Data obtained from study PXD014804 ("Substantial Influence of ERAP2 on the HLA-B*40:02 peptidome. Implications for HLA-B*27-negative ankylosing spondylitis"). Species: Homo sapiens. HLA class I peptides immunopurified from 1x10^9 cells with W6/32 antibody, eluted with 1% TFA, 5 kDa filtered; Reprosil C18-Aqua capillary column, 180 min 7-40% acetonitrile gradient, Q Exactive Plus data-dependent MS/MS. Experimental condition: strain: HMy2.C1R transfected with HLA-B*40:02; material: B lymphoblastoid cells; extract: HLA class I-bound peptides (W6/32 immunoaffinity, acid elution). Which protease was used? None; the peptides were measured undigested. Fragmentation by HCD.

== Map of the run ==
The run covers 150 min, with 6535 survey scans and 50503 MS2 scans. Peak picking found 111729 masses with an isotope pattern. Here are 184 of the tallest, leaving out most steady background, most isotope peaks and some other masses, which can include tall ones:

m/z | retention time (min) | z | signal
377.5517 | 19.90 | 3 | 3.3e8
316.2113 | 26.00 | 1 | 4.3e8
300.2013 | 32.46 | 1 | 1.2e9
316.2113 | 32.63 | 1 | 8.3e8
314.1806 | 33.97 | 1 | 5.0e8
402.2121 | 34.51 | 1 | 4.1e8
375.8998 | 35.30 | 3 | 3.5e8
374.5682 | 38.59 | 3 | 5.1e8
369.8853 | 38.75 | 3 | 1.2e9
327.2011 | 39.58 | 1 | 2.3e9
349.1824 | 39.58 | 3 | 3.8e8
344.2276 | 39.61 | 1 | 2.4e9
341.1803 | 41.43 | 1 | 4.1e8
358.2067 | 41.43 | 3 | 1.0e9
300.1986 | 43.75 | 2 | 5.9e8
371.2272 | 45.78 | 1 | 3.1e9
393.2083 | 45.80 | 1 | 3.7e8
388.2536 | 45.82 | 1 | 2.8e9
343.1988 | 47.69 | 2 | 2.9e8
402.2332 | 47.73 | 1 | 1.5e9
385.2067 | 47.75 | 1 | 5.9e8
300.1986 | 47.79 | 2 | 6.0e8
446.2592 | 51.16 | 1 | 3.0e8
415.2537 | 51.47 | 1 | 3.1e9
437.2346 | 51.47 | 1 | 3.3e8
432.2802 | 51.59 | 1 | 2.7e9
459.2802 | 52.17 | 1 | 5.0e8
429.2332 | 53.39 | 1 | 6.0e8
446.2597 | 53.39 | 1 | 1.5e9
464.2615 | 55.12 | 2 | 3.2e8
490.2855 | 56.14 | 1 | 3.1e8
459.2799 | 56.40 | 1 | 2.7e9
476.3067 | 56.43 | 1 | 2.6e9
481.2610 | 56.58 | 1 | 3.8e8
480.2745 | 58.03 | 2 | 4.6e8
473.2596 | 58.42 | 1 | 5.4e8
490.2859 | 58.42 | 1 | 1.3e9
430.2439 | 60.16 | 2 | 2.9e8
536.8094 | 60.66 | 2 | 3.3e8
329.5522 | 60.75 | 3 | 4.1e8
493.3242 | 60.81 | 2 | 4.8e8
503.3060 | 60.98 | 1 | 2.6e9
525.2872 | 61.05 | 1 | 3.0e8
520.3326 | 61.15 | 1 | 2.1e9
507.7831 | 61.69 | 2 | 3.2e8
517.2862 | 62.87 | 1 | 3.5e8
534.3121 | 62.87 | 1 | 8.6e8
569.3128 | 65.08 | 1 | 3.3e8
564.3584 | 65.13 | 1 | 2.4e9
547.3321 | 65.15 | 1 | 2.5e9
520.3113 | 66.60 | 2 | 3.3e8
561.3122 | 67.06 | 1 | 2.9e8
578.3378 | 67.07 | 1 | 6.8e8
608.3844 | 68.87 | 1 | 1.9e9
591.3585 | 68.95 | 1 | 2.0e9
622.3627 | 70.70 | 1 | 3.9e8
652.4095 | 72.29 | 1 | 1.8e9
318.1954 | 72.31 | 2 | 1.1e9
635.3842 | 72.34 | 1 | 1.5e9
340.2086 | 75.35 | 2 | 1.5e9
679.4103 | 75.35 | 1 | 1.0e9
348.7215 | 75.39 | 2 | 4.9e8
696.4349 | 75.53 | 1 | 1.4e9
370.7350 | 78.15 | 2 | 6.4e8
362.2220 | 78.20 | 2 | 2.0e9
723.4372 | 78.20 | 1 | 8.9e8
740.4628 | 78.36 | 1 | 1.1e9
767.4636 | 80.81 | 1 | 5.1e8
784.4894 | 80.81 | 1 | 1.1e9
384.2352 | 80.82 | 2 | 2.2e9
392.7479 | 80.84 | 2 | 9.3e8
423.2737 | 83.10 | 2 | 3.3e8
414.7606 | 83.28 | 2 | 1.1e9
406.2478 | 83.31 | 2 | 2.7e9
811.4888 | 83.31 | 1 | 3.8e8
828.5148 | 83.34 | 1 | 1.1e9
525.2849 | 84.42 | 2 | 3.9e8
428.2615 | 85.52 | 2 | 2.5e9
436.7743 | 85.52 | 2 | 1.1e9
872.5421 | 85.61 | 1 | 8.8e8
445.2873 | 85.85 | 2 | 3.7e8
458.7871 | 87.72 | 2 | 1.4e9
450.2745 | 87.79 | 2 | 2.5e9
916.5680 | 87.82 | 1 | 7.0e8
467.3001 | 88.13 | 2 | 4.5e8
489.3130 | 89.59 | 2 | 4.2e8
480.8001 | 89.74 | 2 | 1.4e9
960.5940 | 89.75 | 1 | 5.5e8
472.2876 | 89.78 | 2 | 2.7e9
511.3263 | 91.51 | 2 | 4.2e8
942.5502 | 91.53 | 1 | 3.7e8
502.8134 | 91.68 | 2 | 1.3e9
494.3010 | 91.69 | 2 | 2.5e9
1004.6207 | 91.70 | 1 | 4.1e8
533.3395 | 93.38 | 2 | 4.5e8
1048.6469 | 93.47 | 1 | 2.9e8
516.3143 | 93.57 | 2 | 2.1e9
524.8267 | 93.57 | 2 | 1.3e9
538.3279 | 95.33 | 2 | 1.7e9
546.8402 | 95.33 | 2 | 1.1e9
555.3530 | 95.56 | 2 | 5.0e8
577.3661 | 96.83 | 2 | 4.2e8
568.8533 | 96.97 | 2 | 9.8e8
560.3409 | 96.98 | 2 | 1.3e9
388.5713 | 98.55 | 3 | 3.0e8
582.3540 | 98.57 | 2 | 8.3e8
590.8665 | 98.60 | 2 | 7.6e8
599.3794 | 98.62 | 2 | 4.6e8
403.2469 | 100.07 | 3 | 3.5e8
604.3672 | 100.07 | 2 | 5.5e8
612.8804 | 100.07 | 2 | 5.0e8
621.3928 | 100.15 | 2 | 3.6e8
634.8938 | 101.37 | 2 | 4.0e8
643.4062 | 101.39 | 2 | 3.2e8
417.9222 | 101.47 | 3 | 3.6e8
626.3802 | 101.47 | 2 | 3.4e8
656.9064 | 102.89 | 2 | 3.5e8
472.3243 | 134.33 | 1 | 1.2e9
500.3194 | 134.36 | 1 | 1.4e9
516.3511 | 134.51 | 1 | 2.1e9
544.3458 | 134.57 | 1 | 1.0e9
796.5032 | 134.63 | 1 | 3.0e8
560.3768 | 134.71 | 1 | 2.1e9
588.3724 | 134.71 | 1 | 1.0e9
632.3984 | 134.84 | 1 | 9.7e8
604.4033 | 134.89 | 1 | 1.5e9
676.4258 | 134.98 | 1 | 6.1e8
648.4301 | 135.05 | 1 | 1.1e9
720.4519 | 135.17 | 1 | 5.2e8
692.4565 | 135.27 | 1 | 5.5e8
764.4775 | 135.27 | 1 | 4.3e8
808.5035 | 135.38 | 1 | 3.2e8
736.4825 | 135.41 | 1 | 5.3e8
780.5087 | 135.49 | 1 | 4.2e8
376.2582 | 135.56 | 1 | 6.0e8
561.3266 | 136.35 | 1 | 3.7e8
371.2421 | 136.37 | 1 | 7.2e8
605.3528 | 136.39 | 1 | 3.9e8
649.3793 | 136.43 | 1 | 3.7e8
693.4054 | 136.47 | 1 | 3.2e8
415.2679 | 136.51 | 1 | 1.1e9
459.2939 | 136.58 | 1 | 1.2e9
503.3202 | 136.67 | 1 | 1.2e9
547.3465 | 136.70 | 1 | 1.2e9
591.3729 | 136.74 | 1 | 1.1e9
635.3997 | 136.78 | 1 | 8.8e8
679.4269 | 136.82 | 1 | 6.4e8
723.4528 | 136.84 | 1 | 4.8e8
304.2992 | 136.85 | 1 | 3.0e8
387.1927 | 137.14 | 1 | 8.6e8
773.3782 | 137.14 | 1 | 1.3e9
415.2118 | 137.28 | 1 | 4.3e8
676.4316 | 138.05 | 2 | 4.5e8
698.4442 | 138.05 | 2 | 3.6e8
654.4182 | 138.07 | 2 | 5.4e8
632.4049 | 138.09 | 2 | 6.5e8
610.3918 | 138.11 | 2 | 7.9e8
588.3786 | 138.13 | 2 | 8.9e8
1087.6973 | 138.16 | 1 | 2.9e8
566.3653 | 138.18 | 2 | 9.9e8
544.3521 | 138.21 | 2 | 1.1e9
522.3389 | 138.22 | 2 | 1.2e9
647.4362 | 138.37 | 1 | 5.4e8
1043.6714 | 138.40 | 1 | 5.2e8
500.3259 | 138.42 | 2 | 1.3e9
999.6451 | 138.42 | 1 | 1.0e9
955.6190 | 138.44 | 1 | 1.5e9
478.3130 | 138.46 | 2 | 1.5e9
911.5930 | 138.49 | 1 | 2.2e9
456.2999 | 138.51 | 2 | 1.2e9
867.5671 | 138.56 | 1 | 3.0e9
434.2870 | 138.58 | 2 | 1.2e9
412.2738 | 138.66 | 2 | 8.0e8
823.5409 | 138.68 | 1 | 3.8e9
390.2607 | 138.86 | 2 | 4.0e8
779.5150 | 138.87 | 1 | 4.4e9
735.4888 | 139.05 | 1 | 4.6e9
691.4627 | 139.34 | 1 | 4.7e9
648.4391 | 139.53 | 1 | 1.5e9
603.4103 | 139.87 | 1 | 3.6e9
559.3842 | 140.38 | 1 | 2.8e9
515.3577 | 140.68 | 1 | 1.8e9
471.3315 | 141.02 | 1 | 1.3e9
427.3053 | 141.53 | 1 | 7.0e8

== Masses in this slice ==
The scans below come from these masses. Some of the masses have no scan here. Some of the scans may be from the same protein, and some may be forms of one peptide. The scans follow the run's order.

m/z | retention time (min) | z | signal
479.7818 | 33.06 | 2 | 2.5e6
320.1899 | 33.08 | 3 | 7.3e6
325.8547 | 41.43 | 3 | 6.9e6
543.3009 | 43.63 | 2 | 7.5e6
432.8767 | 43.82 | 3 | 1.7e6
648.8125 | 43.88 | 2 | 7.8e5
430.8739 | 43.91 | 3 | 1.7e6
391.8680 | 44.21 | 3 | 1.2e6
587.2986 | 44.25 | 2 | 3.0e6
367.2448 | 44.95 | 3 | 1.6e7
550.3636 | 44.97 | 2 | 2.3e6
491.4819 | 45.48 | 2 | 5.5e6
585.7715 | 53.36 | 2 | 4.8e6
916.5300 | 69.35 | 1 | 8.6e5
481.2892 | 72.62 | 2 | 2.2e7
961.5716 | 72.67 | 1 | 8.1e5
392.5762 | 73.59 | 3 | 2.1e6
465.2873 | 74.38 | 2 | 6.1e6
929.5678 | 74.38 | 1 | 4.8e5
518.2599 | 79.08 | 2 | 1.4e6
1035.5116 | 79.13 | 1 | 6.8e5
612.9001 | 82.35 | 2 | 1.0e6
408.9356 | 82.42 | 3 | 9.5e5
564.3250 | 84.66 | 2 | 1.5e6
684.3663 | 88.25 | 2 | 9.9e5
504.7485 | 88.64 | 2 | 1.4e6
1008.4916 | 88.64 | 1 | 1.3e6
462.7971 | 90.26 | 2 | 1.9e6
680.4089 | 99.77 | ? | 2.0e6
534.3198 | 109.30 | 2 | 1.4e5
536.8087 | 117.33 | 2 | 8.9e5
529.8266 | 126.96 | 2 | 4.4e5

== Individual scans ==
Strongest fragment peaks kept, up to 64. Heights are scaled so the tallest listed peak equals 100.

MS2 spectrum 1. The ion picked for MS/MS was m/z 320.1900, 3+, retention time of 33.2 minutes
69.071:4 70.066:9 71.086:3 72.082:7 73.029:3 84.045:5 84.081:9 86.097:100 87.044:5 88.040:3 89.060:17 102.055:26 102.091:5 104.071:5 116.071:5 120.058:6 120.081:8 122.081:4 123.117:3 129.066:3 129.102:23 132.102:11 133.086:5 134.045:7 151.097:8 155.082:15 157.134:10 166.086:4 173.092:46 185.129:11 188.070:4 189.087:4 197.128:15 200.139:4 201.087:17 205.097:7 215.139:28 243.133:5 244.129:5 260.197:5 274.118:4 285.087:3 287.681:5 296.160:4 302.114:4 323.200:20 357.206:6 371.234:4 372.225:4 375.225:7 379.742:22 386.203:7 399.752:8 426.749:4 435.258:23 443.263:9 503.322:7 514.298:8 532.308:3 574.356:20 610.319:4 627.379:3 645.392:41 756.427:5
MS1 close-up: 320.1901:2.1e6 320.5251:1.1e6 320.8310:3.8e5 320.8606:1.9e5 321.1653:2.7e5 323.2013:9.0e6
Peak annotations: y1 +L (132.102), y2 +K (260.197), y3 +D (375.225), y4 +K (503.322), y5 +A (574.356), y5^2 (287.681), y6 +A (645.392), y6^2 (323.200), y7^2 +I (379.742), b2 +AE (201.087), y6-18 (627.379), y8-18^2 (435.258), b3-18 (296.160), a2 (173.092), int(IA-28) (157.134), int(IA) (185.129), int(AK) (200.139), int(EI-28) (215.139), int(EI) (243.133), int(KD) (244.129), int(KDK) (372.225), int(AAKD) (386.203), int(AKDK) (443.263), Imm-E-18 (84.045), Imm-K-17 (84.081), Imm-L/I (86.097), Imm-D (88.040), Imm-E (102.055)
Candidate sequences: {"AEIAAKDKL": "99%"}
Protein: Transmembrane emp24 domain-containing protein 9 (TMED9, Q9BVK6)

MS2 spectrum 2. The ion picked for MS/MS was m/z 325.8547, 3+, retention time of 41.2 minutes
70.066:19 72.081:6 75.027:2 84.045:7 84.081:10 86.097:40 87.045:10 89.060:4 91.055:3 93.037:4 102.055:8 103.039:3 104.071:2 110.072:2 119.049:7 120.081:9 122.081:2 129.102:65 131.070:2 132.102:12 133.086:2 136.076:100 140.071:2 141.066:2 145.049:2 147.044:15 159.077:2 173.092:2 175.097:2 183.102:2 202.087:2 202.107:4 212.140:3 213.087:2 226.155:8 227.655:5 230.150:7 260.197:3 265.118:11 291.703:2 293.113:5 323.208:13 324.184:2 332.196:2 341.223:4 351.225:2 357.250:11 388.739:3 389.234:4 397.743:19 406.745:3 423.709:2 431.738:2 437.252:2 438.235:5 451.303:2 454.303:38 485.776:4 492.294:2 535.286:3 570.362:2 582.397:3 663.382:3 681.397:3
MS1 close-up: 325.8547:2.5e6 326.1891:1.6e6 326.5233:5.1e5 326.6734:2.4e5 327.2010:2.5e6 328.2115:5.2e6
Peak annotations: y1 +L (132.102), y2 +K (260.197), y3 +P (357.250), y4 +P (454.303), y4^2 (227.655), y5 +K (582.397), y5^2 (291.703), y7^2 +ET (406.745), b2 +YE (293.113), y7-18^2 (397.743), a2 (265.118), int(TK-18) (212.140), int(KP) (226.155), int(TK) (230.150), int(KPP) (323.208), int(KPPK) (451.303), Imm-P (70.066), Imm-E-18 (84.045), Imm-K-17 (84.081), Imm-L/I (86.097), Imm-E (102.055), Imm-Y (136.076)
Candidate sequences: {"YETKPPKL": "99%"}
Protein: Cysteine-rich protein 2-binding protein (KAT14, Q9H8E8)

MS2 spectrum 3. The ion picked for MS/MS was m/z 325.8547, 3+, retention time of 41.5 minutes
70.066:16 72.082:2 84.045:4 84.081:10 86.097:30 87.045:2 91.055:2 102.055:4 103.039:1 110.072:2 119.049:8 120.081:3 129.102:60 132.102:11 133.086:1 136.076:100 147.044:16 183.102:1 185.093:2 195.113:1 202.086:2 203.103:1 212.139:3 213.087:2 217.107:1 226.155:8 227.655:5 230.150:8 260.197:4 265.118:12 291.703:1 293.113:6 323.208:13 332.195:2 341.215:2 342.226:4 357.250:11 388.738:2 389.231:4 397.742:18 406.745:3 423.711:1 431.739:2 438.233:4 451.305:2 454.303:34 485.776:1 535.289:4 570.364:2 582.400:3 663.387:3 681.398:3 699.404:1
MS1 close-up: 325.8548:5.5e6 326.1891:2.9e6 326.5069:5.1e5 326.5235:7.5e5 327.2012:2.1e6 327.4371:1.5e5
The same precursor as scan 2 and at about the same time. Shared peaks include scan 2's y1, y2, y3, y4, y4^2, y5, y5^2 and y7^2.
Peak annotations: y1 +L (132.102), y2 +K (260.197), y3 +P (357.250), y4 +P (454.303), y4^2 (227.655), y5 +K (582.400), y5^2 (291.703), y6^2 +T (342.226), y7^2 +E (406.745), b2 +YE (293.113), y7-18^2 (397.742), a2 (265.118), int(PP) (195.113), int(TK-18) (212.139), int(KP) (226.155), int(TK) (230.150), int(KPP) (323.208), int(KPPK) (451.305), Imm-P (70.066), Imm-E-18 (84.045), Imm-K-17 (84.081), Imm-L/I (86.097), Imm-E (102.055), Imm-Y (136.076)
Candidate sequences: {"YETKPPKL": "99%"}
Protein: Cysteine-rich protein 2-binding protein (KAT14, Q9H8E8)

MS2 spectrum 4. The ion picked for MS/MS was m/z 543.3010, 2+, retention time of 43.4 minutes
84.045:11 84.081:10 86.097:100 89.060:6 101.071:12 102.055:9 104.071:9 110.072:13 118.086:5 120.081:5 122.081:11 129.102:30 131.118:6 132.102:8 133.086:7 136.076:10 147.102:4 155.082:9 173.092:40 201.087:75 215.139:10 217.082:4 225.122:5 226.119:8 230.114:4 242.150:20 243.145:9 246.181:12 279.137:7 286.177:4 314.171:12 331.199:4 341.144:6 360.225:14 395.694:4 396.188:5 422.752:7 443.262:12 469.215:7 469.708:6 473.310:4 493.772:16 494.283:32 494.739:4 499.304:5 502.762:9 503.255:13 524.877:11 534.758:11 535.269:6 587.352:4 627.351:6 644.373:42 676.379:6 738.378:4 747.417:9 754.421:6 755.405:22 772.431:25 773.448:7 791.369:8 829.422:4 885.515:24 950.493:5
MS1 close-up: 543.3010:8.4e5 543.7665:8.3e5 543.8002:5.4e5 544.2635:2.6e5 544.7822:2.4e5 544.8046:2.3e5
Peak annotations: y1 +V (118.086), y2 +K (246.181), y3 +N (360.225), y4 +I (473.310), y5 +N (587.352), y6 +G (644.373), y7 +Q (772.431), y8 +I (885.515), y8^2 (443.262), b2 +AE (201.087), b3 +I (314.171), y6-17 (627.351), y7-17 (755.405), a2 (173.092), a3 (286.177), int(IQ) (242.150), int(NK) (243.145), Imm-E-18 (84.045), Imm-K-17 (84.081), Imm-L/I (86.097), Imm-Q (101.071), Imm-E (102.055)
Candidate sequences: {"AEIQGNINKV": "99%"}
Protein: Ras GTPase-activating-like protein IQGAP1 (IQGAP1, P46940) (or a close relative)

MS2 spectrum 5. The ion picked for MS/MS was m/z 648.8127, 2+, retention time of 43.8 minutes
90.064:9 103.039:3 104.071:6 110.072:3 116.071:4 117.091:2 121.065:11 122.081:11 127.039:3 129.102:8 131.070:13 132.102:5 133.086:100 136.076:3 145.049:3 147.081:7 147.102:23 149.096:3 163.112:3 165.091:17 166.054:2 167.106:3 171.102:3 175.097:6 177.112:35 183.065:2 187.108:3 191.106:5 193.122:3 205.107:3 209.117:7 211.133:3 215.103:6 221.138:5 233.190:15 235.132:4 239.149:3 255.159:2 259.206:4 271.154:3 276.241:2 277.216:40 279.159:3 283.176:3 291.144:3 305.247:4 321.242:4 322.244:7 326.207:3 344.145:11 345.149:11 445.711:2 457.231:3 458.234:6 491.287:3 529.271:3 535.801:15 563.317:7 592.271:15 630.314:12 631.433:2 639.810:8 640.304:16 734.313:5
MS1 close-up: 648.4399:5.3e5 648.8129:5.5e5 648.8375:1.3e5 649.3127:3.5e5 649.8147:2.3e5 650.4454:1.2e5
Peak annotations: y1 +L (132.102), y5 (563.317), b6 (734.313), b7^2 +R (445.711), parent-18^2 (639.810), parent-17^2 (640.304)
Candidate sequences: {"REEGFDRSTSL": "85%", "something unlisted": "15%"}
Protein: DNA damage-inducible transcript 4 protein (DDIT4, Q9NX09)

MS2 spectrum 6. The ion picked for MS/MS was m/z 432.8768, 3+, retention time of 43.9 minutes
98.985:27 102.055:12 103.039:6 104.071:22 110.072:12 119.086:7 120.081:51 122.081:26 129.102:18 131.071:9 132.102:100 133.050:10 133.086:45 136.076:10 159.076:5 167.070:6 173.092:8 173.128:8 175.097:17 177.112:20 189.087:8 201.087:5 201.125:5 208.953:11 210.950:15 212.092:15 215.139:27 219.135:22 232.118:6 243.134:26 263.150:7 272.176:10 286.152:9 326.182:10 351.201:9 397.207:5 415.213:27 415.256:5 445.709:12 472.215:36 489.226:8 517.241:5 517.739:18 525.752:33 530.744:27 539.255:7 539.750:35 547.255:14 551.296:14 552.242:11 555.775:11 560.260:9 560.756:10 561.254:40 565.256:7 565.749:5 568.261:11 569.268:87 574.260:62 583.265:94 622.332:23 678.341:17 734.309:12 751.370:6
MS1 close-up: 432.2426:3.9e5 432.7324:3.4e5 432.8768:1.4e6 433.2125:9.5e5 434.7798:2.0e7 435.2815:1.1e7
Same neutral mass as scan 5, in a different charge state and at about the same time. Shared peaks include that scan's b6, b7^2 and y1.
Peak annotations: y1 +L (132.102), y2 +S (219.135), y6 (678.341), b2 +RE (286.152), b4 +EG (472.215), b6 +FD (734.309), b7^2 +R (445.709), b8^2 +S (489.226), b9^2 +T (539.750), b10^2 +S (583.265), y2-18 (201.125), b9-18^2 (530.744), b10-18^2 (574.260), Imm-E (102.055), Imm-F (120.081)
Candidate sequences: {"REEGFDRSTSL": "99%"}
Protein: DNA damage-inducible transcript 4 protein (DDIT4, Q9NX09)

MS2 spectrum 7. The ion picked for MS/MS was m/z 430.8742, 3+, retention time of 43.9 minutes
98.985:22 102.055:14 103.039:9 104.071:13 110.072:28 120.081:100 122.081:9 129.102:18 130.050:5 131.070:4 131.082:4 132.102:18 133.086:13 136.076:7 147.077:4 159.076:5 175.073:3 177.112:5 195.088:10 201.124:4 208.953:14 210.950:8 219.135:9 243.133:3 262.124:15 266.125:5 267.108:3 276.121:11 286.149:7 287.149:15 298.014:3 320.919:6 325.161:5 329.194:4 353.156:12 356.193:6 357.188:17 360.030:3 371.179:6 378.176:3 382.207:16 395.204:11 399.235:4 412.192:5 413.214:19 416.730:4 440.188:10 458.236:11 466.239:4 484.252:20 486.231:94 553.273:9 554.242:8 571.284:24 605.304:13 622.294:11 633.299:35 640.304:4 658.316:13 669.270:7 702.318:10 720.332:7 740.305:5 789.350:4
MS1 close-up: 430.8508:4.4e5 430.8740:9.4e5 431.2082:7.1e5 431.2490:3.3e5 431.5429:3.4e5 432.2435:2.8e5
Peak annotations: y1 +L (132.102), y2 +S (219.135), y3 +H (356.193), y4 +G (413.214), y5 +A (484.252), y6 +S (571.284), y7 +S (658.316), b2 +RE (286.149), b3 +A (357.188), b4 +E (486.231), b5 +F (633.299), b6 +S (720.332), y2-18 (201.124), y4-18 (395.204), y5-18 (466.239), y6-18 (553.273), y7-18 (640.304), b6-18 (702.318), b7-18 (789.350), a3 (329.194), a4 (458.236), a5 (605.304), int(SA-28) (131.082), int(SS-28) (147.077), int(SA) (159.076), int(SS) (175.073), int(GH) (195.088), int(AGH) (266.125), int(SAGH) (353.156), Imm-E (102.055), Imm-H (110.072), Imm-F (120.081)
Candidate sequences: {"REAEFSSAGHSL": "99%"}
Protein: Centrosomal protein of 85 kDa (CEP85, Q6P2H3)

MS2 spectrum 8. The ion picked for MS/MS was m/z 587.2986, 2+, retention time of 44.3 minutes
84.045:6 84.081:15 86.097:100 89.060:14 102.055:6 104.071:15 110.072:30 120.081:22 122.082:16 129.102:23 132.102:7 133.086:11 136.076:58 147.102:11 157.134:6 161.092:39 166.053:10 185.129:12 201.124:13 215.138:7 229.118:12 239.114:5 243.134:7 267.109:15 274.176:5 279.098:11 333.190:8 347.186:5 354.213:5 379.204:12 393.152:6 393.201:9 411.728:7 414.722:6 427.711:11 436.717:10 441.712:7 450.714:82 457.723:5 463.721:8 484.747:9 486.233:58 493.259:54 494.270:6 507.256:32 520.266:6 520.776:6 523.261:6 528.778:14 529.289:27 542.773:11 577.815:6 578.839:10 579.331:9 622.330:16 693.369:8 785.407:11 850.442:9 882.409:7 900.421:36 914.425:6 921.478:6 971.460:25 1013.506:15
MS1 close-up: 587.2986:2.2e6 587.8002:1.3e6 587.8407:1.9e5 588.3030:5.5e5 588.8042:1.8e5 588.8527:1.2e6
Peak annotations: y2 +AA (161.092), y3 +I (274.176), b2 +HE (267.109), b4 +KQ (523.261), b5 +V (622.330), b6^2 +Y (393.201), b7 +D (900.421), b7^2 (450.714), b8 +I (1013.506), b8^2 (507.256), b9^2 +A (542.773), b7-18 (882.409), b7-18^2 (441.712), a2 (239.114), int(IA-28) (157.134), int(IA) (185.129), int(DI-28) (201.124), int(DI) (229.118), int(YD) (279.098), Imm-E-18 (84.045), Imm-K-17 (84.081), Imm-L/I (86.097), Imm-E (102.055), Imm-H (110.072), Imm-Y (136.076)
Candidate sequences: {"HEKQVYDIAA": "99%"}
Protein: Alkyldihydroxyacetonephosphate synthase, peroxisomal (AGPS, O00116)

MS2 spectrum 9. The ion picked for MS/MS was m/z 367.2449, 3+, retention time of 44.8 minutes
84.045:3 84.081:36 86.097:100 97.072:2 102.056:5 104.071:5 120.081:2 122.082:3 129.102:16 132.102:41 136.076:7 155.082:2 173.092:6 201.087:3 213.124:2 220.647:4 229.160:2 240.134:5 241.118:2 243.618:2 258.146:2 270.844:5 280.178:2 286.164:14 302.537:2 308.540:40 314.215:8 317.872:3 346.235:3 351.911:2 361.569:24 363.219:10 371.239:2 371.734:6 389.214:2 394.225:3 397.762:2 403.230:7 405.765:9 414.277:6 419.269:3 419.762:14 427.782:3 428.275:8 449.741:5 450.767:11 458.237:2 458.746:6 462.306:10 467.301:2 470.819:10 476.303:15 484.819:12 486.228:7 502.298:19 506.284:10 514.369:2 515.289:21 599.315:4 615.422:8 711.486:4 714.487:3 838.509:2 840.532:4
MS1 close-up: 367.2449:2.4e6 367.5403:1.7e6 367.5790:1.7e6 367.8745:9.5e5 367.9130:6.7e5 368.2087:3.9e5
Peak annotations: y1 +L (132.102), y4 +RII (514.369), y5 +T (615.422), y6 +V (714.487), b2 +KE (258.146), b6^2 (371.734), b7^2 +I (428.275), b8^2 +I (484.819), b2-18 (240.134), b2-17 (241.118), b4-18 (467.301), b6-17^2 (363.219), b7-17 (838.509), b7-18^2 (419.269), b7-17^2 (419.762), b8-17^2 (476.303), parent-17^3 (361.569), int(TRI) (371.239), Imm-E-18 (84.045), Imm-K-17 (84.081), Imm-L/I (86.097), Imm-E (102.056)
Candidate sequences: {"KEKVTRIIL": "98%"}
Protein: V-type proton ATPase subunit H (ATP6V1H, Q9UI12)

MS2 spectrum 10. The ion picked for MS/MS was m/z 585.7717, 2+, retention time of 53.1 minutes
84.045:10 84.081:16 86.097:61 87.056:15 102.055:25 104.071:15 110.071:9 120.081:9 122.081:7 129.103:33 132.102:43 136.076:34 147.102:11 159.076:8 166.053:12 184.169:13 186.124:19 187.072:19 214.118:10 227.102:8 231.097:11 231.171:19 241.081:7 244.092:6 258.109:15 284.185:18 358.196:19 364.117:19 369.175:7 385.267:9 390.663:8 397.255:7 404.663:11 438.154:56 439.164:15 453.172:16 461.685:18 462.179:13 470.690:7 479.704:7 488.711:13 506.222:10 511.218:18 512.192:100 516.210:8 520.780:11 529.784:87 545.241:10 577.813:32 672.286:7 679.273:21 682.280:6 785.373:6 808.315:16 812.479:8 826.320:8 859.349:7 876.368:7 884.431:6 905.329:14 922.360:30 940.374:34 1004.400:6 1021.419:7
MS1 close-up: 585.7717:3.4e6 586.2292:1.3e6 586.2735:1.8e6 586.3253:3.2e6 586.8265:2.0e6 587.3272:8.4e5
Peak annotations: y1 +L (132.102), y2 +V (231.171), b7 (940.374), b7^2 (470.690), b2-18 (241.081), b3-18 (369.175), b4-18 (516.210), b5-18 (679.273), b6-18 (808.315), b6-18^2 (404.663), b7-18 (922.360), b7-18^2 (461.685), b7-17^2 (462.179), b8-18^2 (511.218), a1 (102.055), a2 (231.097), int(YENV) (506.222), Imm-E-18 (84.045), Imm-K-17 (84.081), Imm-L/I (86.097), Imm-N (87.056), Imm-Y (136.076)
Candidate sequences: {"EEKM(ox)YENVL": "90%"}
Protein: SLP adapter and CSK-interacting membrane protein (SCIMP, Q6UWF3)

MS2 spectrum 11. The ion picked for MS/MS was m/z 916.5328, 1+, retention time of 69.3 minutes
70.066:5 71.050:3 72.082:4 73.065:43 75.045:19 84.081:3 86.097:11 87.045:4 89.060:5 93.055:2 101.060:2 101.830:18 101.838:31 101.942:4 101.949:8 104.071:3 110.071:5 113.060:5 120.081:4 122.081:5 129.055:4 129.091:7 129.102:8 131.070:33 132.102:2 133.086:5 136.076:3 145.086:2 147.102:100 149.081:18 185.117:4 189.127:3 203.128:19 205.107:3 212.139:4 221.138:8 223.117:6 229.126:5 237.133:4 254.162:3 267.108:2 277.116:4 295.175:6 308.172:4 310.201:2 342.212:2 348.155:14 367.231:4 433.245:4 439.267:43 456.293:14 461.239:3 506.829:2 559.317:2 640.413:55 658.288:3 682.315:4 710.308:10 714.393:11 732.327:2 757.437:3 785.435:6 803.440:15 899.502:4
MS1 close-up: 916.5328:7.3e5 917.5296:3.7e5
Peak annotations: y1 +L (132.102), y4 +PRA (456.293), y6 +AI (640.413), b2 +FE (277.116), b3 +A (348.155), b4 +I (461.239), b6 +PR (714.393), b7 +A (785.435), y4-17 (439.267), a4 (433.245), a7 (757.437), parent-17 (899.502), Imm-P (70.066), Imm-L/I (86.097), Imm-F (120.081)
Candidate sequences: {"FEAIPRAL": "90%"}
Protein: T-complex protein 1 subunit theta (CCT8, P50990)

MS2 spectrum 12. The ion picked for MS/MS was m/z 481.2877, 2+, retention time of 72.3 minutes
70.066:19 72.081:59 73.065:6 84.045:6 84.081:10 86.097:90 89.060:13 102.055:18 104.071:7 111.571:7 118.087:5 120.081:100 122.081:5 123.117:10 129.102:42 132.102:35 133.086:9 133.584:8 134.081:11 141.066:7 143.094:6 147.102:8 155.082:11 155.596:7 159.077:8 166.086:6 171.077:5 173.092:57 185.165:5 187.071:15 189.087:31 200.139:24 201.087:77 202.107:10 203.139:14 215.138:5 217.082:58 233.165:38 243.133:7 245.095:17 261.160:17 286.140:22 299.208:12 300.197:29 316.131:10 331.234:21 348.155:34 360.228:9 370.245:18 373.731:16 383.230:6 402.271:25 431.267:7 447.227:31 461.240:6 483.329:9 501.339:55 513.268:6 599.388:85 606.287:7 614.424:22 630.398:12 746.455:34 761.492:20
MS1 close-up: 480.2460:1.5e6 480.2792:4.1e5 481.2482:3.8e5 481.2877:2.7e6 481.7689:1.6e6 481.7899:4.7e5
Peak annotations: y1 +I (132.102), y2 +A (203.139), y3 +K (331.234), y4 +A (402.271), y5 +V (501.339), y6 +I (614.424), y7 +F (761.492), b2 +AE (201.087), b3 +F (348.155), b4 +I (461.240), a2 (173.092), int(AK) (200.139), int(FI-28) (233.165), int(FI) (261.160), int(VAK) (299.208), int(FIV) (360.228), int(VAKA) (370.245), int(FIVA) (431.267), Imm-V (72.081), Imm-E-18 (84.045), Imm-K-17 (84.081), Imm-L/I (86.097), Imm-E (102.055), Imm-F (120.081)
Candidate sequences: {"AEFIVAKAI": "99%"}
Protein: 26S proteasome non-ATPase regulatory subunit 3 (PSMD3, O43242)

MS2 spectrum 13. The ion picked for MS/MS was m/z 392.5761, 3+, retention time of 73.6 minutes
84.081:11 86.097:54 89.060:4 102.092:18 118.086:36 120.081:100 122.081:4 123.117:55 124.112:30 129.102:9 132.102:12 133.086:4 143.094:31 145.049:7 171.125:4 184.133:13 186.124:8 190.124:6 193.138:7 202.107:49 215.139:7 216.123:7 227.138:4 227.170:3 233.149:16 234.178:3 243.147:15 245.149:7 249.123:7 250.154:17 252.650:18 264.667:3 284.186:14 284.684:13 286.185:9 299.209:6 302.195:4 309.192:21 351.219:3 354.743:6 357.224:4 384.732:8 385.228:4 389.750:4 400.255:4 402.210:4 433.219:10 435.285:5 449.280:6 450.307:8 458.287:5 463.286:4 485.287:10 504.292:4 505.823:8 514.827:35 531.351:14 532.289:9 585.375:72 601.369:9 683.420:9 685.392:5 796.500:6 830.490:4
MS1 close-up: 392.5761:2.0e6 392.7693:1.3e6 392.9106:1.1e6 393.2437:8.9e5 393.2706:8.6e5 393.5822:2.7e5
Peak annotations: y1 +L (132.102), y2 +T (233.149), y5 +GKI (531.351), y8^2 +RVL (450.307), y9^2 +E (514.827), b3 +FER (433.219), b4 +V (532.289), b7 +LGK (830.490), y2-18 (215.139), y9-18^2 (505.823), b8-18^2 (463.286), a2 (249.123), a4 (504.292), int(LGK) (299.209), int(GKIT) (400.255), Imm-K-17 (84.081), Imm-L/I (86.097), Imm-F (120.081)
Candidate sequences: {"FERVLGKITL": "99%"}
Protein: Acyl-coenzyme A thioesterase 13 (ACOT13, Q9NPJ3)

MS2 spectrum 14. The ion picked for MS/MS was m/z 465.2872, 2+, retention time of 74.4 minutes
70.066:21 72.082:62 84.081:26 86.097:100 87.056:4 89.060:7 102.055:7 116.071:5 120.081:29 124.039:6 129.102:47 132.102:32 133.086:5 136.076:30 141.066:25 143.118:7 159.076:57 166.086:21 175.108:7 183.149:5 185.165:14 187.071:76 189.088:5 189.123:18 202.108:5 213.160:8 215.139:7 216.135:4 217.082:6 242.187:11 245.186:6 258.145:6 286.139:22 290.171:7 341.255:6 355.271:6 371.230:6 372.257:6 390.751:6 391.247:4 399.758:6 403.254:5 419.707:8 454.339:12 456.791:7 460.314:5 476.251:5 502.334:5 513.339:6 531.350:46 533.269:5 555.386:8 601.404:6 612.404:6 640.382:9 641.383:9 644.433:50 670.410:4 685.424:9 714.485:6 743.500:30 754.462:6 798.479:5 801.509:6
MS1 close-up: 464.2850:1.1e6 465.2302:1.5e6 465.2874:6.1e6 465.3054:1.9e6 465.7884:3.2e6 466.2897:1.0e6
Peak annotations: y1 +L (132.102), y2 +G (189.123), y3 +T (290.171), y4 +I (403.254), y5 +K (531.350), y6 +I (644.433), y7 +V (743.500), y7^2 (372.257), b2 +GE (187.071), b3 +V (286.139), b7^2 (371.230), b8 +G (798.479), y5-18 (513.339), a2 (159.076), a3 (258.145), int(VI-28) (185.165), int(VI) (213.160), int(IT) (215.139), int(IK) (242.187), int(VIK) (341.255), int(IKI) (355.271), int(VIKI) (454.339), Imm-V (72.082), Imm-K-17 (84.081), Imm-L/I (86.097), Imm-E (102.055)
Candidate sequences: {"GEVIKITGL": "99%"}
Protein: Protein THEMIS (THEMIS, Q8N1K5)

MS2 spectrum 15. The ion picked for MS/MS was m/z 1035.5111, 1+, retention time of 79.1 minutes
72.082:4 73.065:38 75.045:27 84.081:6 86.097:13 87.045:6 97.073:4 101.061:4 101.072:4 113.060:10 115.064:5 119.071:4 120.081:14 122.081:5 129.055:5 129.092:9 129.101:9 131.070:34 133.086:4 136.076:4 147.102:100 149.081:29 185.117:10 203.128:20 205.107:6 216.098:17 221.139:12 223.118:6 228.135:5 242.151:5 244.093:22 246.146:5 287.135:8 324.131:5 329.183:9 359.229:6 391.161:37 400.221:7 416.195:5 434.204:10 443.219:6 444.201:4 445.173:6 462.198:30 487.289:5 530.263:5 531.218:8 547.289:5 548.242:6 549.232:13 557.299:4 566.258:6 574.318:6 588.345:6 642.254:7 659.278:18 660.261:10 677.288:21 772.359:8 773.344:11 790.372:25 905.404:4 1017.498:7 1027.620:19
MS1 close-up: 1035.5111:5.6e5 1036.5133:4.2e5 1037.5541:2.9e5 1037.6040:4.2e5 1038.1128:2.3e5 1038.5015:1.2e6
Peak annotations: y2 +NL (246.146), y3 +I (359.229), y4 +Q (487.289), y5 +S (574.318), b2 +NE (244.093), b3 +F (391.161), b4 +A (462.198), b5 +S (549.232), b6 +Q (677.288), b7 +I (790.372), y2-18 (228.135), y5-17 (557.299), b4-17 (445.173), b5-18 (531.218), b6-18 (659.278), b6-17 (660.261), b7-18 (772.359), b7-17 (773.344), a2 (216.098), a4 (434.204), parent-18 (1017.498), int(ASQ) (287.135), int(SQI) (329.183), int(ASQI) (400.221), Imm-L/I (86.097), Imm-Q (101.072), Imm-F (120.081)
Candidate sequences: {"NEFASQINL": "99%"}
Protein: Eukaryotic translation initiation factor 3 subunit D (EIF3D, O15371)

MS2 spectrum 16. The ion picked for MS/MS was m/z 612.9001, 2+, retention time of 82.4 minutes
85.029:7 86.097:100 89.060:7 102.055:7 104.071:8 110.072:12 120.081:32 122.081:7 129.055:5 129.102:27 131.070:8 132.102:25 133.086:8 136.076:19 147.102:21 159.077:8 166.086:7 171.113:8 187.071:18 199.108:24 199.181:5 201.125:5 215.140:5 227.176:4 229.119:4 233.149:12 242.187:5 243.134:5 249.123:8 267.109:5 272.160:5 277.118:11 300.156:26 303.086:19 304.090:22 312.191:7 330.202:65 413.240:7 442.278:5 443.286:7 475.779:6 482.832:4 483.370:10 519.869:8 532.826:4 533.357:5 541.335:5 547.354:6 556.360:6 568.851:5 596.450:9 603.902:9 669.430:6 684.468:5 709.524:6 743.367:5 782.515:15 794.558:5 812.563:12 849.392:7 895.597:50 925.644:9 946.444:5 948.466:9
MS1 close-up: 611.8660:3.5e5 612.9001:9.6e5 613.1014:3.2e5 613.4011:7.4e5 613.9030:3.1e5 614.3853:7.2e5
Peak annotations: y1 +L (132.102), y2 +T (233.149), y3 +P (330.202), y4 +I (443.286), y6 +KI (684.468), y7 +K (812.563), y8 +L (925.644), y9^2 +I (519.869), b2 +GE (187.071), b3 +I (300.156), b4 +L (413.240), b5 +K (541.335), b6 +K (669.430), b7 +I (782.515), b8 +I (895.597), b10^2 +PT (547.354), y2-18 (215.140), y3-18 (312.191), y7-18 (794.558), a2 (159.077), a3 (272.160), int(PT-28) (171.113), int(PT) (199.108), int(IL-28) (199.181), int(IL) (227.176), int(LK) (242.187), int(EI) (243.134), int(ILKK) (483.370), Imm-L/I (86.097), Imm-E (102.055)
Candidate sequences: {"GEILKKIIPTL": "99%"}
Protein: Heterogeneous nuclear ribonucleoprotein K (HNRNPK, P61978)

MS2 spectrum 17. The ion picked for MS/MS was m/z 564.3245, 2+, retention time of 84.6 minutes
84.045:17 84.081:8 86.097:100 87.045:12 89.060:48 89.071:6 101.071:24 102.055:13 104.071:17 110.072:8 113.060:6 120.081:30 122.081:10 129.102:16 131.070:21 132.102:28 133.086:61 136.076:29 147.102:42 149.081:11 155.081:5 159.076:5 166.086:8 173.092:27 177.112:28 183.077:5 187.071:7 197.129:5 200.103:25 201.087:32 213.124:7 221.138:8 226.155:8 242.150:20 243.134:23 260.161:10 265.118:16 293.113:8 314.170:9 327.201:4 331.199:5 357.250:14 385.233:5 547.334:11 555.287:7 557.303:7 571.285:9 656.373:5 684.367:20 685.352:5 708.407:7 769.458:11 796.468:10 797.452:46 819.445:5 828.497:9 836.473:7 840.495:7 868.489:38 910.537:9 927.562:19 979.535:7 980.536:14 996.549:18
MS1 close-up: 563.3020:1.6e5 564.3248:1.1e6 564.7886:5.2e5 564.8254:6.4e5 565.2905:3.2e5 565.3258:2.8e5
Peak annotations: y1 +L (132.102), y2 +Q (260.161), y3 +A (331.199), y7 (828.497), y8 +V (927.562), b2 +AE (201.087), b5 +VDR (571.285), b6 +I (684.367), b7 +I (797.452), b8 +A (868.489), b9 +Q (996.549), y2-18 (242.150), y2-17 (243.134), y3-17 (314.170), y8-17 (910.537), b2-18 (183.077), a2 (173.092), a6 (656.373), a7 (769.458), a8 (840.495), Imm-E-18 (84.045), Imm-L/I (86.097), Imm-Q (101.071), Imm-E (102.055)
Candidate sequences: {"AEVDRIIAQL": "99%"}
Protein: Protein DBF4 homolog B (DBF4B, Q8NFT6)

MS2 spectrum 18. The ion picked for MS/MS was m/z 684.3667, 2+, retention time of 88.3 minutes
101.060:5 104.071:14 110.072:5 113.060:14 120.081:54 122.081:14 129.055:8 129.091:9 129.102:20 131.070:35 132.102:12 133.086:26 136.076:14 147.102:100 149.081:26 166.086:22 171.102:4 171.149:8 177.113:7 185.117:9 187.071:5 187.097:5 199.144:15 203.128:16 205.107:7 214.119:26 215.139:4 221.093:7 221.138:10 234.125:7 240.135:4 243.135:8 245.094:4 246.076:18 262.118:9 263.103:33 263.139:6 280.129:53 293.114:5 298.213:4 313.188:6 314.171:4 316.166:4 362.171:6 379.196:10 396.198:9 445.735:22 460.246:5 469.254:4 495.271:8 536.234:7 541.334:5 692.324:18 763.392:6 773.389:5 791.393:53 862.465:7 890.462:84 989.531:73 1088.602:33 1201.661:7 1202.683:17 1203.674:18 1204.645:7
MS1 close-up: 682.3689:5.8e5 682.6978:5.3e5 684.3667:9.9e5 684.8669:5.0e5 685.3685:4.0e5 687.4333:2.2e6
Peak annotations: y1 +F (166.086), y2 +N (280.129), y3 +V (379.196), b4 (536.234), b6 +GV (692.324), b7 +V (791.393), b7^2 (396.198), b8 +V (890.462), b8^2 (445.735), b9 +V (989.531), b9^2 (495.271), b10 +V (1088.602), y2-18 (262.118), y2-17 (263.103), y3-17 (362.171), b2-18 (240.135), b7-18 (773.389), a8 (862.465), int(VV-28) (171.149), int(VV) (199.144), int(VN) (214.119), int(EY) (293.114), int(VVV) (298.213), int(VVN) (313.188), Imm-F (120.081), Imm-Y (136.076)
Candidate sequences: {"KEYDGVVVVVNF": "99%"}
Protein: NADH-ubiquinone oxidoreductase chain 6 (MT-ND6, P03923)

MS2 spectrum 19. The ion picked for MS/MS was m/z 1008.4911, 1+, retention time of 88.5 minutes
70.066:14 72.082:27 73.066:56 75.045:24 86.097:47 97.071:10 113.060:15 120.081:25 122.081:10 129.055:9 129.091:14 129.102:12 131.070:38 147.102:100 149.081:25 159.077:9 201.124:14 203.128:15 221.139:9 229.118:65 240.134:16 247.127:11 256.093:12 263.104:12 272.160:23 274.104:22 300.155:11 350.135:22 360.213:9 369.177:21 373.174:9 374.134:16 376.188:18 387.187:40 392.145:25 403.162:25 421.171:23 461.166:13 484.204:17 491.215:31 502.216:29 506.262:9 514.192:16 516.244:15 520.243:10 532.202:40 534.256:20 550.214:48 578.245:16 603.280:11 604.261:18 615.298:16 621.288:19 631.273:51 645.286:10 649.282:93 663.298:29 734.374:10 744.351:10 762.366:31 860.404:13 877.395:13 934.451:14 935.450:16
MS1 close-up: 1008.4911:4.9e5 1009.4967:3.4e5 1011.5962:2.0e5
Peak annotations: y2 +DL (247.127), y3 +I (360.213), b2 +VE (229.118), b3 +F (376.188), b4 +D (491.215), b5 +S (578.245), b6 +A (649.282), b7 +I (762.366), b8 +D (877.395), y6-18 (615.298), b6-18 (631.273), b7-18 (744.351), a2 (201.124), a6 (621.288), a7 (734.374), int(DSA-18) (256.093), int(SAI) (272.160), int(DSA) (274.104), int(AID) (300.155), int(FDS) (350.135), int(EFD-18) (374.134), int(DSAI) (387.187), int(EFD) (392.145), int(FDSA) (421.171), Imm-V (72.082), Imm-L/I (86.097), Imm-F (120.081)
Candidate sequences: {"VEFDSAIDL": "99%"}
Protein: Trifunctional purine biosynthetic protein adenosine-3 (GART, P22102)

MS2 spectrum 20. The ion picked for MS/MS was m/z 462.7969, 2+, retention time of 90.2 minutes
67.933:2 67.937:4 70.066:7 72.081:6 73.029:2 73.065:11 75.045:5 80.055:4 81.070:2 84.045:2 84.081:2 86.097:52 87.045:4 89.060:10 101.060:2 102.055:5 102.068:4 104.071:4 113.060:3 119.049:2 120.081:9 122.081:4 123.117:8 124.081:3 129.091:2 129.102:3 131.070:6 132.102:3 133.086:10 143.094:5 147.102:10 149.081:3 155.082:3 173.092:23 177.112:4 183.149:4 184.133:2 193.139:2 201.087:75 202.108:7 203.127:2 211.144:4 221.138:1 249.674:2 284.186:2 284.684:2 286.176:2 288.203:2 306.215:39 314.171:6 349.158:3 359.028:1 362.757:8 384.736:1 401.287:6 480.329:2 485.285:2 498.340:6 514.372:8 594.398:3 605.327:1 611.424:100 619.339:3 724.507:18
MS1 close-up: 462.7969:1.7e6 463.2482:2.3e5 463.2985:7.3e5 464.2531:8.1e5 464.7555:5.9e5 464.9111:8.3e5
Peak annotations: y1 +L (132.102), y2 +R (288.203), y3 +I (401.287), y4 +L (514.372), y5 +P (611.424), y5^2 (306.215), y6 +L (724.507), y6^2 (362.757), b2 +AE (201.087), b3 +L (314.171), y5-17 (594.398), a2 (173.092), a3 (286.176), int(LP-28) (183.149), int(LP) (211.144), int(PLIR) (480.329), Imm-P (70.066), Imm-E-18 (84.045), Imm-L/I (86.097), Imm-E (102.055)
Candidate sequences: {"AELPLIRL": "99%"}
Protein: DISP complex protein LRCH3 (LRCH3, Q96II8)

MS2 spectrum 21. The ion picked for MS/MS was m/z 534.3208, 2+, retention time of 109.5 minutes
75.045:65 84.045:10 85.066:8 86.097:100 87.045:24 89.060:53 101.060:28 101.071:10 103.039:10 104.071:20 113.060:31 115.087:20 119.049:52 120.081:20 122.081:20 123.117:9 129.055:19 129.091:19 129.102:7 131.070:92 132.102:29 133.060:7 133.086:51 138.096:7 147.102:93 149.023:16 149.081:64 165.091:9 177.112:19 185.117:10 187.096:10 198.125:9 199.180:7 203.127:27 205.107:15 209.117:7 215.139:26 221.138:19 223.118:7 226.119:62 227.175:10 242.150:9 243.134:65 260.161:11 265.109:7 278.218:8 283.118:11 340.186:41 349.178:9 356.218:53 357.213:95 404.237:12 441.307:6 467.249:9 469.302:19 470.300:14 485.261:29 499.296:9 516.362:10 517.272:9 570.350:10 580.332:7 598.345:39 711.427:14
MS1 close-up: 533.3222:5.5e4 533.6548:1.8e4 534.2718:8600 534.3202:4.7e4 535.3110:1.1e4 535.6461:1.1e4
Peak annotations: y1 +L (132.102), y2 +Q (260.161), y3 +P (357.213), y4 +I (470.300), b2 +LE (243.134), b3 +I (356.218), b4 +L (469.302), b5 +E (598.345), b6 +I (711.427), y2-18 (242.150), y3-17 (340.186), b5-18 (580.332), a2 (215.139), a4 (441.307), a5 (570.350), int(EILE) (485.261), Imm-E-18 (84.045), Imm-L/I (86.097), Imm-Q (101.071)
Candidate sequences: {"LEILEIPQL": "99%"}
Protein: Conserved oligomeric Golgi complex subunit 8 (COG8, Q96MW5)

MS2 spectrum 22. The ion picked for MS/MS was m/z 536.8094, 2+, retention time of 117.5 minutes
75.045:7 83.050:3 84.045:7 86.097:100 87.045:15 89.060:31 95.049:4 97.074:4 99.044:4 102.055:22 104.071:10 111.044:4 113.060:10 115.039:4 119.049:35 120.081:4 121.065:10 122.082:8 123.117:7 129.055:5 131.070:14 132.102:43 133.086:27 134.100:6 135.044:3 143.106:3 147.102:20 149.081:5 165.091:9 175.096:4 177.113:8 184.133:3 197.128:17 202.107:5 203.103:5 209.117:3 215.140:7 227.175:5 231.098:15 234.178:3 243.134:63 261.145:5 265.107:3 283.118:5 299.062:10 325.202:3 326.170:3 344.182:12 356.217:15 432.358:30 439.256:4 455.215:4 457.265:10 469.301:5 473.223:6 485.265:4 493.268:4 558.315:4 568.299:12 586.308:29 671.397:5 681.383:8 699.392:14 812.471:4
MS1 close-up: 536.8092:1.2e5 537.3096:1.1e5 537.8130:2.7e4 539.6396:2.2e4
Peak annotations: y1 +I (132.102), y2 +E (261.145), b2 +TE (231.098), b3 +I (344.182), b4 +L (457.265), b5 +E (586.308), b6 +I (699.392), b7 +L (812.471), y2-18 (243.134), y3-18 (356.217), y4-18 (469.301), b3-18 (326.170), b4-18 (439.256), b5-18 (568.299), b6-18 (681.383), a2 (203.103), a5 (558.315), a6 (671.397), int(IL) (227.175), Imm-E-18 (84.045), Imm-L/I (86.097), Imm-E (102.055)
Candidate sequences: {"TEILEILEI": "99%"}
Protein: Conserved oligomeric Golgi complex subunit 8 (COG8, Q96MW5)

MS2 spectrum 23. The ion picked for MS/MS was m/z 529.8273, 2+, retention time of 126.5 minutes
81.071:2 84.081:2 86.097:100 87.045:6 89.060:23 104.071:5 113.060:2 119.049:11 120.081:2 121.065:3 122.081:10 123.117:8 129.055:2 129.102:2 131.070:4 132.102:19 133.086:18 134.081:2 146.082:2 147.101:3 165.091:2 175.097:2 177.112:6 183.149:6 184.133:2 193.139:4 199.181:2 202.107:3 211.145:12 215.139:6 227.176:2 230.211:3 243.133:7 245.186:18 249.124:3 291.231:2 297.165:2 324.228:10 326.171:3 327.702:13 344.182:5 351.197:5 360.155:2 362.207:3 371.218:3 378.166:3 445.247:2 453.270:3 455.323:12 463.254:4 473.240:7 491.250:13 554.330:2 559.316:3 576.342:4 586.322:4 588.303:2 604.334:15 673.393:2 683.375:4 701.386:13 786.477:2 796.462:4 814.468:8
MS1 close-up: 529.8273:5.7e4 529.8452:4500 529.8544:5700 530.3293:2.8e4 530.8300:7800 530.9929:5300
Peak annotations: y1 +L (132.102), y2 +L (245.186), y4 +PL (455.323), b2 +IE (243.133), b3 +T (344.182), b4 +F (491.250), b5 +I (604.334), b6 +P (701.386), b7 +L (814.468), y2-18 (227.176), b3-18 (326.171), b4-18 (473.240), b5-18 (586.322), b6-18 (683.375), b7-18 (796.462), a2 (215.139), a4 (463.254), a5 (576.342), a6 (673.393), a7 (786.477), int(IP-28) (183.149), int(IP) (211.145), int(TF) (249.124), int(IPL) (324.228), int(ETF-18) (360.155), int(TFI) (362.207), int(ETF) (378.166), Imm-L/I (86.097), Imm-F (120.081)
Candidate sequences: {"IETFIPLLL": "99%"}
Protein: RNA helicase aquarius (AQR, O60306)

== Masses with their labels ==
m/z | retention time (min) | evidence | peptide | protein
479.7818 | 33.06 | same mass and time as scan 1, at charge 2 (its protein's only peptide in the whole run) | AEIAAKDKL | TMED9 (rests on one peptide)
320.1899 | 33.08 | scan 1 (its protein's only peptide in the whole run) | AEIAAKDKL | TMED9 (rests on one peptide)
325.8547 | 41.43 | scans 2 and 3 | YETKPPKL | KAT14
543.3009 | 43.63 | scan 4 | AEIQGNINKV | IQGAP1 (or a close relative)
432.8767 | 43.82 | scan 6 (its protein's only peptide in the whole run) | REEGFDRSTSL | DDIT4 (rests on one peptide)
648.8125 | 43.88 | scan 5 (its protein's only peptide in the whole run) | REEGFDRSTSL | DDIT4 (rests on one peptide)
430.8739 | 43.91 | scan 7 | REAEFSSAGHSL | CEP85
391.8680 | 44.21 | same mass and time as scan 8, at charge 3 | HEKQVYDIAA | AGPS
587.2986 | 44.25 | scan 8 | HEKQVYDIAA | AGPS
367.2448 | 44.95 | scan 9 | KEKVTRIIL | ATP6V1H
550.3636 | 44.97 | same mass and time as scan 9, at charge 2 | KEKVTRIIL | ATP6V1H
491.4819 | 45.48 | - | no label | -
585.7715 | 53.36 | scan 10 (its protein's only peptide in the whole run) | EEKM(ox)YENVL | SCIMP (rests on one peptide)
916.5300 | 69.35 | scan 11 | FEAIPRAL | CCT8
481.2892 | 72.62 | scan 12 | AEFIVAKAI | PSMD3
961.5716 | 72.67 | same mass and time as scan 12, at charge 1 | AEFIVAKAI | PSMD3
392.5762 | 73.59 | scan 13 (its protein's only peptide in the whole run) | FERVLGKITL | ACOT13 (rests on one peptide)
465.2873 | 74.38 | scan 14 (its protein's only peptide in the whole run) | GEVIKITGL | THEMIS (rests on one peptide)
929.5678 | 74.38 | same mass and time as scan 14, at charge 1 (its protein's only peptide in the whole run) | GEVIKITGL | THEMIS (rests on one peptide)
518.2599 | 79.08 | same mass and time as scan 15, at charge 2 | NEFASQINL | EIF3D
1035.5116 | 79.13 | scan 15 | NEFASQINL | EIF3D
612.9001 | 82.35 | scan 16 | GEILKKIIPTL | HNRNPK
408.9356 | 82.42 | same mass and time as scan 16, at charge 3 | GEILKKIIPTL | HNRNPK
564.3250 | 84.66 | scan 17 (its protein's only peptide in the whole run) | AEVDRIIAQL | DBF4B (rests on one peptide)
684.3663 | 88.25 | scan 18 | KEYDGVVVVVNF | MT-ND6
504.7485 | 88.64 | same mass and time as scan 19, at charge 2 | VEFDSAIDL | GART
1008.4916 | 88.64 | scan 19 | VEFDSAIDL | GART
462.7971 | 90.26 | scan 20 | AELPLIRL | LRCH3
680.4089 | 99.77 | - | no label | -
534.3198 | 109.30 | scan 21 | LEILEIPQL | COG8
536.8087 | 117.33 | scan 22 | TEILEILEI | COG8
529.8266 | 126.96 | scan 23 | IETFIPLLL | AQR

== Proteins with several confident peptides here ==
- Scans 21 and 22: 2 peptides of Conserved oligomeric Golgi complex subunit 8 (COG8, Q96MW5). These scans cover residues 150-161 of its 612 residues.